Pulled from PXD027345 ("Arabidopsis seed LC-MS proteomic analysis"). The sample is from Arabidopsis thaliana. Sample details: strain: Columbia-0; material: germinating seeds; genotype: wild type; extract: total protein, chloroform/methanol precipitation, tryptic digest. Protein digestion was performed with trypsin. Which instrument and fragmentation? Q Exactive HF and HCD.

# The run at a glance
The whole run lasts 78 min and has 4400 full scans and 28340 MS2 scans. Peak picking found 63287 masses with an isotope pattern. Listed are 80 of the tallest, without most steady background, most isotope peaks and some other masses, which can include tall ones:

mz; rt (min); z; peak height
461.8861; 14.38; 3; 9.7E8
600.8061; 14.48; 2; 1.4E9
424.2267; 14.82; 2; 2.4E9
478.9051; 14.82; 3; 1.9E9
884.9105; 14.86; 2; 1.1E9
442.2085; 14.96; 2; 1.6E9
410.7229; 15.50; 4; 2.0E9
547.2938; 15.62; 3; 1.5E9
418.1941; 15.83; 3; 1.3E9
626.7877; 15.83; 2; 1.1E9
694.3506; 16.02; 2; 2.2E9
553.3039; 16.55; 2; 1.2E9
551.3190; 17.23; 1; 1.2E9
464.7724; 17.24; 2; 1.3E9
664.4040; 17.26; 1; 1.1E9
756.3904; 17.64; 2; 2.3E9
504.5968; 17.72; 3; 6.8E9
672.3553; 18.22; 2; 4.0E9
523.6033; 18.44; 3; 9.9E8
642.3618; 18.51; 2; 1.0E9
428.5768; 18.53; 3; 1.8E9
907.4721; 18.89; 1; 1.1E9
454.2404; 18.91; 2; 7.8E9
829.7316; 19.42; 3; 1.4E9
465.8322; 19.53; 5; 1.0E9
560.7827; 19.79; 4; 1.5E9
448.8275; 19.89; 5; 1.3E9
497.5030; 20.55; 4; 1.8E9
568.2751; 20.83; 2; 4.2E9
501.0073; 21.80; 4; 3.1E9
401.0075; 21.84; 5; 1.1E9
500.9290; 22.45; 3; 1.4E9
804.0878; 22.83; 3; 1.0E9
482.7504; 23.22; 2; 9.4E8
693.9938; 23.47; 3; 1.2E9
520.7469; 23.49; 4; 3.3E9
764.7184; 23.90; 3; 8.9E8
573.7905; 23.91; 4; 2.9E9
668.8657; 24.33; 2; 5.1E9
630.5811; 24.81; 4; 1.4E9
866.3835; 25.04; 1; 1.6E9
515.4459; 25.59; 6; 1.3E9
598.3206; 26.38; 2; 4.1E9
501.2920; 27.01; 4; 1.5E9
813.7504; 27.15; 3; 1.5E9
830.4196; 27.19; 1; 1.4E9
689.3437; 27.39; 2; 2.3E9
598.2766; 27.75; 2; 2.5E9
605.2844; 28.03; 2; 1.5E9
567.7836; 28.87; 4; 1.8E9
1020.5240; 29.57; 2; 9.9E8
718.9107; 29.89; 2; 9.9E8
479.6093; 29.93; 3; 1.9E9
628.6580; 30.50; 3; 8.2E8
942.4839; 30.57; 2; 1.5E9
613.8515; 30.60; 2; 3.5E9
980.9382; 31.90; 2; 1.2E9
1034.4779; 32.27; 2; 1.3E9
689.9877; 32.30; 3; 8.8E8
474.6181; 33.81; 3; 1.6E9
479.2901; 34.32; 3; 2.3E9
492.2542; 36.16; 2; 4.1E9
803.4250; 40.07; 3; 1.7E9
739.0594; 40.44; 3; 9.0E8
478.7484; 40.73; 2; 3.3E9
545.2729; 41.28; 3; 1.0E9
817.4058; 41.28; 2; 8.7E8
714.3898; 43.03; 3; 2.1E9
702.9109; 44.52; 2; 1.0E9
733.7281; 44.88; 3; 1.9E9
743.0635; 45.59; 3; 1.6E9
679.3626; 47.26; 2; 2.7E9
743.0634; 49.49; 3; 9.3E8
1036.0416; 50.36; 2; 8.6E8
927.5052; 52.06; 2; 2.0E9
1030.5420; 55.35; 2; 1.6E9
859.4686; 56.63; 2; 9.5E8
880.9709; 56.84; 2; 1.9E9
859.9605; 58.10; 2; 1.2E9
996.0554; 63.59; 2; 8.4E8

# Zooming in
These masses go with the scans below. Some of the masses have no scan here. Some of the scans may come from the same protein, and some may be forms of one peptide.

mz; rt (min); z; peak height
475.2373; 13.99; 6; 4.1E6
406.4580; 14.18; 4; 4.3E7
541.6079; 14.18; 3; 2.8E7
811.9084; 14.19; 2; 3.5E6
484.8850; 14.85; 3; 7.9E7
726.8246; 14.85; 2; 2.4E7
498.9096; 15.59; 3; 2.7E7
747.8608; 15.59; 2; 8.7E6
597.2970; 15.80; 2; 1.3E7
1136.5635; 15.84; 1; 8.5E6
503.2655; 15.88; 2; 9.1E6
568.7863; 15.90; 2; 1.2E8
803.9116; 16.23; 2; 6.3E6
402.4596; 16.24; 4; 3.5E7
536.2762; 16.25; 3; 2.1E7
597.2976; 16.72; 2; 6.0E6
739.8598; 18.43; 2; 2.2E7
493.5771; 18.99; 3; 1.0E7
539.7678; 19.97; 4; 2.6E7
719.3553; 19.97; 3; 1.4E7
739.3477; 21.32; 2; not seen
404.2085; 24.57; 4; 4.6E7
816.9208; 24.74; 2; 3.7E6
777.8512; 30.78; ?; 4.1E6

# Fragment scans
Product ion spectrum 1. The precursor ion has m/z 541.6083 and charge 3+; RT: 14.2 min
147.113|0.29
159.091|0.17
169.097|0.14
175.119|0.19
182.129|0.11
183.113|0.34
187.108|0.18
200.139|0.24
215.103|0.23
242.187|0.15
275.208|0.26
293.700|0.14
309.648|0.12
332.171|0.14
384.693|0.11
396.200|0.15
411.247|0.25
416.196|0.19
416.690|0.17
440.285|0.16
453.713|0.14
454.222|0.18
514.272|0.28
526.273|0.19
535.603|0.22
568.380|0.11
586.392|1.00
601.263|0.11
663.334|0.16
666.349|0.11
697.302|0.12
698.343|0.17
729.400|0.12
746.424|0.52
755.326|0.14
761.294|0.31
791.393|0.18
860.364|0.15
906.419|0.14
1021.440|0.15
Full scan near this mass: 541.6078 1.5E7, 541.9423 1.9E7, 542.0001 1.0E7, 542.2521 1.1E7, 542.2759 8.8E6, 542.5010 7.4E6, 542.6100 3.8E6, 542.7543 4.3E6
Peptide candidates:
  QVDKM(+15.99)C(+57.02)VC(+57.02)PTLKK: secure
Protein: 2S seed storage protein 5 (SESA5, Q9FH31)
Fragment assignments: 147.113: y1 | 275.208: y2 | 586.392: y5 | 293.700: y5²⁺ | 746.424: y6 | 698.343: y11²⁺ | 309.648: b5²⁺ | 568.380: y5-H2O | 729.400: y6-NH3 | 666.349: y11-CH4SO²⁺ | 601.263: b5-NH3 | 761.294: b6-NH3 | 860.364: b7-NH3 | 200.139: a2 | 535.603: precursor-H2O³⁺ | 242.187: int(LK) | 440.285: int(PTLK)
Probably co-isolated: VDAQGGKGGTSWDDGAHDHVR (4+, m/z 542.00): 175.119: y1 | 215.103: b2 | 411.247: y3 | 526.273: y4 | 663.334: y5 | 791.393: y7 | 906.419: y8 | 1021.440: y9

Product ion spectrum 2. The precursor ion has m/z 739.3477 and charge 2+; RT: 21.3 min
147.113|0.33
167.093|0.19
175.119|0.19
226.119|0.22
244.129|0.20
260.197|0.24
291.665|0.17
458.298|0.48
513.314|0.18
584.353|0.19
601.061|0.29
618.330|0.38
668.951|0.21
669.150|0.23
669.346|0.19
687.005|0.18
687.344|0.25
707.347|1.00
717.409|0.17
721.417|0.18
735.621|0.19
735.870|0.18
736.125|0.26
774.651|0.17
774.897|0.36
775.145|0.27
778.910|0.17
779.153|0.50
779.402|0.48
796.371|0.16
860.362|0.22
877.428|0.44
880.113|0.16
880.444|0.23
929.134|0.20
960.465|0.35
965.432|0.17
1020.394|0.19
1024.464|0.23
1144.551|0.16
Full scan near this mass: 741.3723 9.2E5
Peptide candidates:
  (-17.03)-QVDKM(+15.99)C(+57.02)VC(+57.02)PTLK: secure
Protein: 2S seed storage protein 5 (SESA5, Q9FH31)
Fragment assignments: 147.113: y1 | 260.197: y2 | 458.298: y4 | 618.330: y5 | 877.428: y7 | 1024.464: y8 | 860.362: b7 | 1020.394: b8 | 960.465: y8-CH4SO | 796.371: b7-CH4SO | 707.347: precursor-CH4SO²⁺

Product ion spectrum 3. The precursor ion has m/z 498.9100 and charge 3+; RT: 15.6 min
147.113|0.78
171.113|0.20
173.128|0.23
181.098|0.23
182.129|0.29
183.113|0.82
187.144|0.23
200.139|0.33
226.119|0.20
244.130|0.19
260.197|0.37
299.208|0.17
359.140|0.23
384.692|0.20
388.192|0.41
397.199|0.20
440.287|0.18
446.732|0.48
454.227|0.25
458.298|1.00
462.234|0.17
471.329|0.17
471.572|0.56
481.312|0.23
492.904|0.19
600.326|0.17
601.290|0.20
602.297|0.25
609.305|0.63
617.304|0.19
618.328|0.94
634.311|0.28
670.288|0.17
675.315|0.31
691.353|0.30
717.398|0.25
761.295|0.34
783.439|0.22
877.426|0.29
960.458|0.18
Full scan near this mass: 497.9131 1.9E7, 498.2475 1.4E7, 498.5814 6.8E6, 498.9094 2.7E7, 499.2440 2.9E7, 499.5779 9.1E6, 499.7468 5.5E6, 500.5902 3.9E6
Against scan 2, this peptide measures about 17.03 Da heavier. The peaks in common include that scan's y1, y2, y4, y5 and y7.
Peptide candidates:
  QVDKM(+15.99)C(+57.02)VC(+57.02)PTLK: secure
Protein: 2S seed storage protein 5 (SESA5, Q9FH31)
Fragment assignments: 147.113: y1 | 260.197: y2 | 458.298: y4 | 618.328: y5 | 717.398: y6 | 877.426: y7 | 440.287: y4-H2O | 960.458: y8-CH4SO | 675.315: y11-NH3²⁺ | 454.227: b4-NH3 | 761.295: b6-NH3 | 200.139: a2 | 492.904: precursor-H2O³⁺ | 244.130: int(DK) | 359.140: int(C(+57.02)PT)

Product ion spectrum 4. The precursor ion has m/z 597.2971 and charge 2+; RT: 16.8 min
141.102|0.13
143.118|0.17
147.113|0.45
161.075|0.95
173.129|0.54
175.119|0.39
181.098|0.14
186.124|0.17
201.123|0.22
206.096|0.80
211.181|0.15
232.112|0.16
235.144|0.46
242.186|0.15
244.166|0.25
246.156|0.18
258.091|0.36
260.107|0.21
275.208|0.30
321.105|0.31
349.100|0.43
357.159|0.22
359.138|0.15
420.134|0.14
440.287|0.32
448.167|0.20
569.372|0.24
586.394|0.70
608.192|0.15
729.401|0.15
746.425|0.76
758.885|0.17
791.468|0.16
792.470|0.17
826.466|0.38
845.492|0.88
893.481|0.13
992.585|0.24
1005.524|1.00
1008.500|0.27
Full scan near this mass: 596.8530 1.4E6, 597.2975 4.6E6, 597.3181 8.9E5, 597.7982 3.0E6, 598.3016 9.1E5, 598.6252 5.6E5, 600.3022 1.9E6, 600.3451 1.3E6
Relative to scan 1, the neutral mass is about 429.22 Da lighter. The peaks in common include scan 1's y1, y2, y5 and y6.
Peptide candidates:
  (+57.02)-MC(+57.02)VC(+57.02)PTLKK: probable
Protein: 2S seed storage protein 5 (SESA5, Q9FH31)
Fragment assignments: 147.113: y1 | 275.208: y2 | 586.394: y5 | 746.425: y6 | 845.492: y7 | 1005.524: y8 | 349.100: b2 | 448.167: b3 | 569.372: y5-NH3 | 729.401: y6-NH3 | 161.075: a1 | 321.105: a2 | 232.112: int(C(+57.02)V-CO) | 242.186: int(LK) | 258.091: int(C(+57.02)P) | 260.107: int(C(+57.02)V) | 357.159: int(VC(+57.02)P) | 359.138: int(C(+57.02)PT) | 440.287: int(PTLK)

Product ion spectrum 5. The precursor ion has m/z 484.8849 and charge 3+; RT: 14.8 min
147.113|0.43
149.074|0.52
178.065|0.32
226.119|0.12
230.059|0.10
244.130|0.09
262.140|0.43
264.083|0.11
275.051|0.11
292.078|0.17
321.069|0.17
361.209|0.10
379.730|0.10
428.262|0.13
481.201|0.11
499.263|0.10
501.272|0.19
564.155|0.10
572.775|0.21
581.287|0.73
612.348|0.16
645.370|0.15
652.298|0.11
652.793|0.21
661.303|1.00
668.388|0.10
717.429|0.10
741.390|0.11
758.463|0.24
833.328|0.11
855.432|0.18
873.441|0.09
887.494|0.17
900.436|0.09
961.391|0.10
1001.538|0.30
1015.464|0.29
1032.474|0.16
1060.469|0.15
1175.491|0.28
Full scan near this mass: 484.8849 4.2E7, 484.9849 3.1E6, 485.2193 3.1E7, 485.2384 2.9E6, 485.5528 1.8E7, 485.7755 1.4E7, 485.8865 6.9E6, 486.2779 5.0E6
Peptide candidates:
  MC(+57.02)C(+57.02)NELRQVDK: secure
Protein: 2S seed storage protein 5 (SESA5, Q9FH31)
Fragment assignments: 147.113: y1 | 262.140: y2 | 361.209: y3 | 645.370: y5 | 379.730: y6²⁺ | 887.494: y7 | 1001.538: y8 | 501.272: y8²⁺ | 581.287: y9²⁺ | 661.303: y10²⁺ | 292.078: b2 | 244.130: y2-H2O | 572.775: y9-NH3²⁺ | 652.298: y10-H2O²⁺ | 652.793: y10-NH3²⁺ | 264.083: a2 | 321.069: int(C(+57.02)C(+57.02)) | 499.263: int(RQVD) | 564.155: int(C(+57.02)C(+57.02)NE)

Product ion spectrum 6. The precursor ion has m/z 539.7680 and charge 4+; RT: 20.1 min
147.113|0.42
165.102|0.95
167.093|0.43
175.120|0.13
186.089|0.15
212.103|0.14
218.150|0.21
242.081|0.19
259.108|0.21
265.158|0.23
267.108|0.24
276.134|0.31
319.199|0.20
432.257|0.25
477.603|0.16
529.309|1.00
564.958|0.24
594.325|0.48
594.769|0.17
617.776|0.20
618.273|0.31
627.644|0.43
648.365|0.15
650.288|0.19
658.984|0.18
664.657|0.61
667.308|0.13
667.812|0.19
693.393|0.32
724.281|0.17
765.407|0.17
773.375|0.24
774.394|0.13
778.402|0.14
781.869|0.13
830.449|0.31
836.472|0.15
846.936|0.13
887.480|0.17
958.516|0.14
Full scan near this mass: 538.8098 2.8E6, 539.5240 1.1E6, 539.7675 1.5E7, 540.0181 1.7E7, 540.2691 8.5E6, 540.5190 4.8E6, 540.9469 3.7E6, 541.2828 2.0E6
Peptide candidates:
  FQGMH(+57.02)GQQQVQHVFQTAK: outside chance
  FQGMHGQQQVQH(+57.02)VFQTAK: outside chance
The fragments leave the site open.
Protein: 2S seed storage protein 5 (SESA5, Q9FH31), if the peptide is right
Fragment assignments (best match): 147.113: y1 | 218.150: y2 | 319.199: y3 | 594.325: y5 | 693.393: y6 | 830.449: y7 | 958.516: y8 | 846.936: y14²⁺ | 564.958: y14³⁺ | 627.644: y16³⁺ | 276.134: b2 | 781.869: b13²⁺ | 259.108: b2-NH3

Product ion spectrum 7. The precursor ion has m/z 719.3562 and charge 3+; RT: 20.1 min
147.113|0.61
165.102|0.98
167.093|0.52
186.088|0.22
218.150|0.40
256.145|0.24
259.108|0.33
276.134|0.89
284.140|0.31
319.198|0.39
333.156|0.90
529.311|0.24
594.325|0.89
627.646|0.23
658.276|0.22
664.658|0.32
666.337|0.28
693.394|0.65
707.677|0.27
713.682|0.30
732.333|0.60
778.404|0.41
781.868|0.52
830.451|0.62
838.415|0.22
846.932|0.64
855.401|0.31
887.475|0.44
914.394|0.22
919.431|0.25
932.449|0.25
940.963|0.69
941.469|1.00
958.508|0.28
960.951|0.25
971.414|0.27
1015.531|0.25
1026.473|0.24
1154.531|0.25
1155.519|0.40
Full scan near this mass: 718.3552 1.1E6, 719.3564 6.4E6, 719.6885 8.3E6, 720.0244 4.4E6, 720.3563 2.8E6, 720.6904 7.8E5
Peptide candidates:
  FQGMHGQQQVQH(+57.02)VFQTAK: uncertain
Protein: 2S seed storage protein 5 (SESA5, Q9FH31), if the peptide is right
Fragment assignments: 147.113: y1 | 218.150: y2 | 319.198: y3 | 594.325: y5 | 693.394: y6 | 887.475: y7 | 1015.531: y8 | 778.404: y13²⁺ | 846.932: y14²⁺ | 940.963: y16²⁺ | 627.646: y16³⁺ | 276.134: b2 | 333.156: b3 | 658.276: b6 | 914.394: b8 | 732.333: b12²⁺ | 781.868: b13²⁺ | 855.401: b14²⁺ | 919.431: b15²⁺ | 838.415: y14-NH3²⁺ | 932.449: y16-NH3²⁺ | 259.108: b2-NH3 | 960.951: b16-H2O²⁺ | 713.682: precursor-NH3³⁺ | 186.088: int(QG) | 941.469: y16²⁺+i

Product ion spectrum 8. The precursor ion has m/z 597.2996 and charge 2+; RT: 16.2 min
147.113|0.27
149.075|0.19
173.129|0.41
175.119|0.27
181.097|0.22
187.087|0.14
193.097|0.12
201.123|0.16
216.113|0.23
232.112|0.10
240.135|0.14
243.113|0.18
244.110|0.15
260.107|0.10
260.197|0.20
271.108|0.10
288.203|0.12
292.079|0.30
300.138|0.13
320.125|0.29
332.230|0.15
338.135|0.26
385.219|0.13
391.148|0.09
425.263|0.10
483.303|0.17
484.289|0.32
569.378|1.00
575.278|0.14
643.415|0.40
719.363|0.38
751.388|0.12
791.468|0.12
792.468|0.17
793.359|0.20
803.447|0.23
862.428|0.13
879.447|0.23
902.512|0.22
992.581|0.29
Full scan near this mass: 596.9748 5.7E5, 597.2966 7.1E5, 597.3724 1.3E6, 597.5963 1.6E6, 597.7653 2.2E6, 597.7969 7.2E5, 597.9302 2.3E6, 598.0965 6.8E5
Peptide candidates:
  MC(+57.02)VC(+57.02)PTLK(+57.02)K: probable
Protein: 2S seed storage protein 5 (SESA5, Q9FH31)
Fragment assignments: 147.113: y1 | 332.230: y2 | 643.415: y5 | 803.447: y6 | 902.512: y7 | 292.079: b2 | 391.148: b3

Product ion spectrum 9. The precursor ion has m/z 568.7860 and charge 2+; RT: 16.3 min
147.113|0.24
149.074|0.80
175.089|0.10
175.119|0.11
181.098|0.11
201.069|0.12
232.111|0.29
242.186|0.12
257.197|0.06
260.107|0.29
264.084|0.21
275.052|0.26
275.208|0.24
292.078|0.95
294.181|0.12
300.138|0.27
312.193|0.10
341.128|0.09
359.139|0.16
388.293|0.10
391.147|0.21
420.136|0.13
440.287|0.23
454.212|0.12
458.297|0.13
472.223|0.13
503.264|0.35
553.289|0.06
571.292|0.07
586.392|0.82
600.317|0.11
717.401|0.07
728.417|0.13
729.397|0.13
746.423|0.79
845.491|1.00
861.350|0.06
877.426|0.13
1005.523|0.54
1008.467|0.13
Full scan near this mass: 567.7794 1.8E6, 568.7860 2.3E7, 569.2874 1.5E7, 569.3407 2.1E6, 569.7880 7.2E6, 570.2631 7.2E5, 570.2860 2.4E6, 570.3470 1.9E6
Relative to scan 4, the neutral mass is about 57.02 Da lighter. The peaks in common include scan 4's y1, y2, y5, y6, y7 and y8. Moved by the same mass: scan 4's b2 to 292.078, b3 to 391.147.
Peptide candidates:
  MC(+57.02)VC(+57.02)PTLKK: secure
Protein: 2S seed storage protein 5 (SESA5, Q9FH31)
Fragment assignments: 147.113: y1 | 275.208: y2 | 388.293: y3 | 586.392: y5 | 746.423: y6 | 845.491: y7 | 1005.523: y8 | 503.264: y8²⁺ | 292.078: b2 | 391.147: b3 | 257.197: y2-H2O | 728.417: y6-H2O | 729.397: y6-NH3 | 264.084: a2 | 232.111: int(C(+57.02)V-CO) | 242.186: int(LK) | 260.107: int(C(+57.02)V) | 294.181: int(PTL-H2O) | 312.193: int(PTL) | 341.128: int(C(+57.02)PT-H2O) | 359.139: int(C(+57.02)PT) | 420.136: int(C(+57.02)VC(+57.02)) | 440.287: int(PTLK) | 472.223: int(C(+57.02)PTL)

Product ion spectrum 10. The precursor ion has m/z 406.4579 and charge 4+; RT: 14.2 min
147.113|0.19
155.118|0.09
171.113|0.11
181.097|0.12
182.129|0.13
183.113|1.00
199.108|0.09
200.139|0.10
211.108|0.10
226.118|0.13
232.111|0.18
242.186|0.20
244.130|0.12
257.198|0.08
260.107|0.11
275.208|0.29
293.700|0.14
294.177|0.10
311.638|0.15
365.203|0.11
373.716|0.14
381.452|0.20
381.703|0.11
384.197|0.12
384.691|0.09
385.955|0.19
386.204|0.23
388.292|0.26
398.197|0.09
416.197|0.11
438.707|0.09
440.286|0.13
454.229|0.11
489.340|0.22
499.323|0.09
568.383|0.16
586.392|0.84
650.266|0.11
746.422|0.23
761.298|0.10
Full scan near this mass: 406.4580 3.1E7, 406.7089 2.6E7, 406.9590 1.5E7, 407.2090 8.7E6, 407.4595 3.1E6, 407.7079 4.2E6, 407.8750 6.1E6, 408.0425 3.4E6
The same neutral mass as scan 1, in a different charge state and at about the same time. Shared peaks include scan 1's y1, y2, y5, y5²⁺ and y6.
Peptide candidates:
  QVDKM(+15.99)C(+57.02)VC(+57.02)PTLKK: secure
Protein: 2S seed storage protein 5 (SESA5, Q9FH31)
Fragment assignments: 147.113: y1 | 275.208: y2 | 388.292: y3 | 489.340: y4 | 586.392: y5 | 293.700: y5²⁺ | 746.422: y6 | 373.716: y6²⁺ | 257.198: y2-H2O | 568.383: y5-H2O | 365.203: y6-NH3²⁺ | 211.108: b2-NH3 | 454.229: b4-NH3 | 761.298: b6-NH3 | 200.139: a2 | 171.113: int(PT-CO) | 181.097: int(PT-H2O) | 199.108: int(PT) | 232.111: int(C(+57.02)V-CO) | 242.186: int(LK) | 244.130: int(DK) | 260.107: int(C(+57.02)V) | 440.286: int(PTLK)

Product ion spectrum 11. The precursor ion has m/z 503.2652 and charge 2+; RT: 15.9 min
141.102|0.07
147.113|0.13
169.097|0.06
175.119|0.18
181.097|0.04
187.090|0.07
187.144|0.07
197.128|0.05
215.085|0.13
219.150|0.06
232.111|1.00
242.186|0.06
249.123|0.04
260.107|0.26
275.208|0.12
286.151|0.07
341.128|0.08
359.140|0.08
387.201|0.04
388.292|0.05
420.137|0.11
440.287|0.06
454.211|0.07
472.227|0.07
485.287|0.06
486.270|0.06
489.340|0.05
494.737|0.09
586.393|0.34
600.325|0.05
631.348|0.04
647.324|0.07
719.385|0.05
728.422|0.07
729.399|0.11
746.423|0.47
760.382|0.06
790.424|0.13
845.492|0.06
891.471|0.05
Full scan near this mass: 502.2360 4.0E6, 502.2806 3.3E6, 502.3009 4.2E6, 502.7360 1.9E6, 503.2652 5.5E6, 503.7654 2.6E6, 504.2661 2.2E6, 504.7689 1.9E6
Against scan 9, the neutral mass is about 131.04 Da lighter. The two peak together, so the shorter may have broken off the longer in the ion source. Shared peaks include scan 9's y1, y2, y3, y5, y6 and y7. Shifted by that mass: that scan's b3 to 260.107 (b2 here).
Peptide candidates:
  C(+57.02)VC(+57.02)PTLKK: secure
Protein: 2S seed storage protein 5 (SESA5, Q9FH31)
Fragment assignments: 147.113: y1 | 275.208: y2 | 388.292: y3 | 489.340: y4 | 586.393: y5 | 746.423: y6 | 845.492: y7 | 260.107: b2 | 420.137: b3 | 729.399: y6-NH3 | 232.111: a2 | 242.186: int(LK) | 341.128: int(C(+57.02)PT-H2O) | 359.140: int(C(+57.02)PT) | 440.287: int(PTLK)

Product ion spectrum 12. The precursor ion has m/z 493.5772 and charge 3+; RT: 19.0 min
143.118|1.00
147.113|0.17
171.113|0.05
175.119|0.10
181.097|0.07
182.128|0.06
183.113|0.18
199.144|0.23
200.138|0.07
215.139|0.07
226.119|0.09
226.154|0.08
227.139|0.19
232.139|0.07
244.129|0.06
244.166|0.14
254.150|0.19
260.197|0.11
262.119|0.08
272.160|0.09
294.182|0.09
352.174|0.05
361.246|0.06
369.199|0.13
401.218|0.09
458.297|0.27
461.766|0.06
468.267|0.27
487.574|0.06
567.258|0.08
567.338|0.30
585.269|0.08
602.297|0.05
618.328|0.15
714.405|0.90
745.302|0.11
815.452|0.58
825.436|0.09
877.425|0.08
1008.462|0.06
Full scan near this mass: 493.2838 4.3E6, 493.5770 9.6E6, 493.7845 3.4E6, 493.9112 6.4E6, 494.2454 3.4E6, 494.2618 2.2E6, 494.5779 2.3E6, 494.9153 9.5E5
Against scan 3, the neutral mass is about 16.00 Da lighter. Recurring here: scan 3's y1, y2, y4, y5 and y7.
Peptide candidates:
  QVDKMC(+57.02)VC(+57.02)PTLK: secure
Protein: 2S seed storage protein 5 (SESA5, Q9FH31)
Fragment assignments: 147.113: y1 | 260.197: y2 | 361.246: y3 | 458.297: y4 | 618.328: y5 | 877.425: y7 | 1008.462: y8 | 602.297: b5 | 585.269: b5-NH3 | 745.302: b6-NH3 | 200.138: a2 | 487.574: precursor-H2O³⁺

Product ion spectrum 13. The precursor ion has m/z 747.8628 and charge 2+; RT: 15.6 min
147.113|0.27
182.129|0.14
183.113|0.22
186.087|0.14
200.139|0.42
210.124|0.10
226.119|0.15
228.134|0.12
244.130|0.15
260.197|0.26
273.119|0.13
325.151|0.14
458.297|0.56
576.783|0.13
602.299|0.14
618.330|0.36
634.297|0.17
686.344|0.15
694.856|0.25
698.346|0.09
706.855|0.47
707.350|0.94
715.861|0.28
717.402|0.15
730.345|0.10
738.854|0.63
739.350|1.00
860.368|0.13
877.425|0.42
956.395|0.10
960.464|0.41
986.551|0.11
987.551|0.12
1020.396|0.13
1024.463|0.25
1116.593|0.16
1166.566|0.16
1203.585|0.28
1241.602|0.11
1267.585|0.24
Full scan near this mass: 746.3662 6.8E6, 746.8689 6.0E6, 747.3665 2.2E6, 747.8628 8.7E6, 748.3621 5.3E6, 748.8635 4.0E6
Same neutral mass as scan 3, in a different charge state and at about the same time. Shared peaks include scan 3's y1, y2, y4, y5, y6 and y7.
Peptide candidates:
  QVDKM(+15.99)C(+57.02)VC(+57.02)PTLK: secure
Protein: 2S seed storage protein 5 (SESA5, Q9FH31)
Fragment assignments: 147.113: y1 | 260.197: y2 | 458.297: y4 | 618.330: y5 | 717.402: y6 | 877.425: y7 | 1024.463: y8 | 576.783: y9²⁺ | 1267.585: y10 | 634.297: y10²⁺ | 228.134: b2 | 960.464: y8-CH4SO | 1203.585: y10-CH4SO | 602.299: y10-CH4SO²⁺ | 210.124: b2-H2O | 325.151: b3-H2O | 860.368: b7-NH3 | 1020.396: b8-NH3 | 200.139: a2 | 715.861: precursor-CH4SO²⁺ | 738.854: precursor-H2O²⁺ | 739.350: precursor-NH3²⁺ | 244.130: int(DK)

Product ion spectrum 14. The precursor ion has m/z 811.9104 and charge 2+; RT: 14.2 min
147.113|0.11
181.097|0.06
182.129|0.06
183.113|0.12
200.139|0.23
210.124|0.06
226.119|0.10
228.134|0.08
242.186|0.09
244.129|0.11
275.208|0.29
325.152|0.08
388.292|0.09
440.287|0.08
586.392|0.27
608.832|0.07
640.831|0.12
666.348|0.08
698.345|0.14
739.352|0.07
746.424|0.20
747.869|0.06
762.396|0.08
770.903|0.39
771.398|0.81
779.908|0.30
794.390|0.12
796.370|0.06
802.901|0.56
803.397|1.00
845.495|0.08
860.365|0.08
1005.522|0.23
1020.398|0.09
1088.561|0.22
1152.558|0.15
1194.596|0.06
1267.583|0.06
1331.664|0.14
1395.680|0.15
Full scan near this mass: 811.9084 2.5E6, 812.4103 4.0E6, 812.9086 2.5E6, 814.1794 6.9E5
The same neutral mass as scan 1, in a different charge state and at about the same time. Recurring here: scan 1's y1, y2, y5, y6 and y11²⁺.
Peptide candidates:
  QVDKM(+15.99)C(+57.02)VC(+57.02)PTLKK: secure
Protein: 2S seed storage protein 5 (SESA5, Q9FH31)
Fragment assignments: 147.113: y1 | 275.208: y2 | 388.292: y3 | 586.392: y5 | 746.424: y6 | 845.495: y7 | 1005.522: y8 | 1152.558: y9 | 640.831: y10²⁺ | 1395.680: y11 | 698.345: y11²⁺ | 228.134: b2 | 1088.561: y9-CH4SO | 608.832: y10-CH4SO²⁺ | 666.348: y11-CH4SO²⁺ | 210.124: b2-H2O | 325.152: b3-H2O | 860.365: b7-NH3 | 1020.398: b8-NH3 | 200.139: a2 | 779.908: precursor-CH4SO²⁺ | 802.901: precursor-H2O²⁺ | 803.397: precursor-NH3²⁺ | 242.186: int(LK) | 244.129: int(DK) | 440.287: int(PTLK)

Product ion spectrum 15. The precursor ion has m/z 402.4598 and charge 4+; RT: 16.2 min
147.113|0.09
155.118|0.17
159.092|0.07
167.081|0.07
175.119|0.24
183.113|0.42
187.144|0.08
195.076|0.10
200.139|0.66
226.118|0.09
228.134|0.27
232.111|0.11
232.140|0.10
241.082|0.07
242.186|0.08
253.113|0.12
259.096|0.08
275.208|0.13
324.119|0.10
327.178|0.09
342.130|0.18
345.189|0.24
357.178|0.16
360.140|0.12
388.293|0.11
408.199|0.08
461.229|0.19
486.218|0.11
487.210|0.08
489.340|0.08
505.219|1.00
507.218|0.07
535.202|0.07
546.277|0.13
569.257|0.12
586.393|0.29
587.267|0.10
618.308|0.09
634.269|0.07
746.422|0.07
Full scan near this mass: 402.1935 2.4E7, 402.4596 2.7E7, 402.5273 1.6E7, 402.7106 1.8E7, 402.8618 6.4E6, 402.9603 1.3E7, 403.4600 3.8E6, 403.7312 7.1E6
Relative to scan 10, the neutral mass is about 15.99 Da lighter. The peaks in common include scan 10's y1, y2, y3, y4, y5 and y6.
Peptide candidates:
  QVDKMC(+57.02)VC(+57.02)PTLKK: secure
Protein: 2S seed storage protein 5 (SESA5, Q9FH31)
Fragment assignments: 147.113: y1 | 275.208: y2 | 388.293: y3 | 489.340: y4 | 586.393: y5 | 746.422: y6 | 228.134: b2 | 200.139: a2 | 535.202: int(DKMC(+57.02))

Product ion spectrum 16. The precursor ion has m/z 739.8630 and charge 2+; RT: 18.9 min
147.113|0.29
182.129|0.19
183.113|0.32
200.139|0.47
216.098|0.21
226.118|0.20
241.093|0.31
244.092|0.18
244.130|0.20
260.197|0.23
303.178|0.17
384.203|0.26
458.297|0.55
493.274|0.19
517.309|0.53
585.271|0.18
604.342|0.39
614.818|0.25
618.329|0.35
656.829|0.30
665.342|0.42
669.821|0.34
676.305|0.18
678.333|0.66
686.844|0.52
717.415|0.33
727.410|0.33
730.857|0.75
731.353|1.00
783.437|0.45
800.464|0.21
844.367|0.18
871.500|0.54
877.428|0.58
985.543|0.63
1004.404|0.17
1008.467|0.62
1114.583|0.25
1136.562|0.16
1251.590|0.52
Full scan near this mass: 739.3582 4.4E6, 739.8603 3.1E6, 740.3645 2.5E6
Same neutral mass as scan 12, in a different charge state and at about the same time. Shared peaks include scan 12's y1, y2, y4, y5, y7 and y8.
Peptide candidates:
  QVDKMC(+57.02)VC(+57.02)PTLK: secure
Protein: 2S seed storage protein 5 (SESA5, Q9FH31)
Fragment assignments: 147.113: y1 | 260.197: y2 | 458.297: y4 | 618.329: y5 | 877.428: y7 | 1008.467: y8 | 1136.562: y9 | 1251.590: y10 | 585.271: b5-NH3 | 844.367: b7-NH3 | 1004.404: b8-NH3 | 200.139: a2 | 730.857: precursor-H2O²⁺ | 731.353: precursor-NH3²⁺ | 244.130: int(DK)

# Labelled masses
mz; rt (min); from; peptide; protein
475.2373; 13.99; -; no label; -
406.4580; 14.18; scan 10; QVDKM(+15.99)C(+57.02)VC(+57.02)PTLKK; SESA5
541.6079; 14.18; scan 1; QVDKM(+15.99)C(+57.02)VC(+57.02)PTLKK; SESA5
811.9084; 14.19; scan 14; QVDKM(+15.99)C(+57.02)VC(+57.02)PTLKK; SESA5
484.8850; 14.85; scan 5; MC(+57.02)C(+57.02)NELRQVDK; SESA5
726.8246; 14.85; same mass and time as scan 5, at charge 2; MC(+57.02)C(+57.02)NELRQVDK; SESA5
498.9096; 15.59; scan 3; QVDKM(+15.99)C(+57.02)VC(+57.02)PTLK; SESA5
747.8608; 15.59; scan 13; QVDKM(+15.99)C(+57.02)VC(+57.02)PTLK; SESA5
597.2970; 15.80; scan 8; MC(+57.02)VC(+57.02)PTLK(+57.02)K; SESA5
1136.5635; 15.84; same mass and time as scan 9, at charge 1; MC(+57.02)VC(+57.02)PTLKK; SESA5
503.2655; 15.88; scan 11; C(+57.02)VC(+57.02)PTLKK; SESA5
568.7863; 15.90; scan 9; MC(+57.02)VC(+57.02)PTLKK; SESA5
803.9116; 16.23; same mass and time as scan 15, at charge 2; QVDKMC(+57.02)VC(+57.02)PTLKK; SESA5
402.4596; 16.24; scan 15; QVDKMC(+57.02)VC(+57.02)PTLKK; SESA5
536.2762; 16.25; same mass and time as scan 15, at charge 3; QVDKMC(+57.02)VC(+57.02)PTLKK; SESA5
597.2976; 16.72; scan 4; (+57.02)-MC(+57.02)VC(+57.02)PTLKK; SESA5
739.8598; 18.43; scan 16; QVDKMC(+57.02)VC(+57.02)PTLK; SESA5
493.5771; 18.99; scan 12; QVDKMC(+57.02)VC(+57.02)PTLK; SESA5
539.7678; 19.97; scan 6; FQGMH(+57.02)GQQQVQHVFQTAK (only a guess); SESA5, if the peptide is right
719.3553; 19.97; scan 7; FQGMHGQQQVQH(+57.02)VFQTAK (uncertain); SESA5, if the peptide is right
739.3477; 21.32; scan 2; (-17.03)-QVDKM(+15.99)C(+57.02)VC(+57.02)PTLK; SESA5
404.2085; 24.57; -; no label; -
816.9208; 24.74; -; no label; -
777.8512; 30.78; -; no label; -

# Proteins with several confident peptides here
- Scans 1, 2, 3, 4, 5, 8, 9, 10, 11, 12, 13, 14, 15 and 16: 5 peptides of 2S seed storage protein 5 (SESA5, Q9FH31). These scans cover residues 101-120 of its 165 residues. Scans 6 and 7 may belong here too.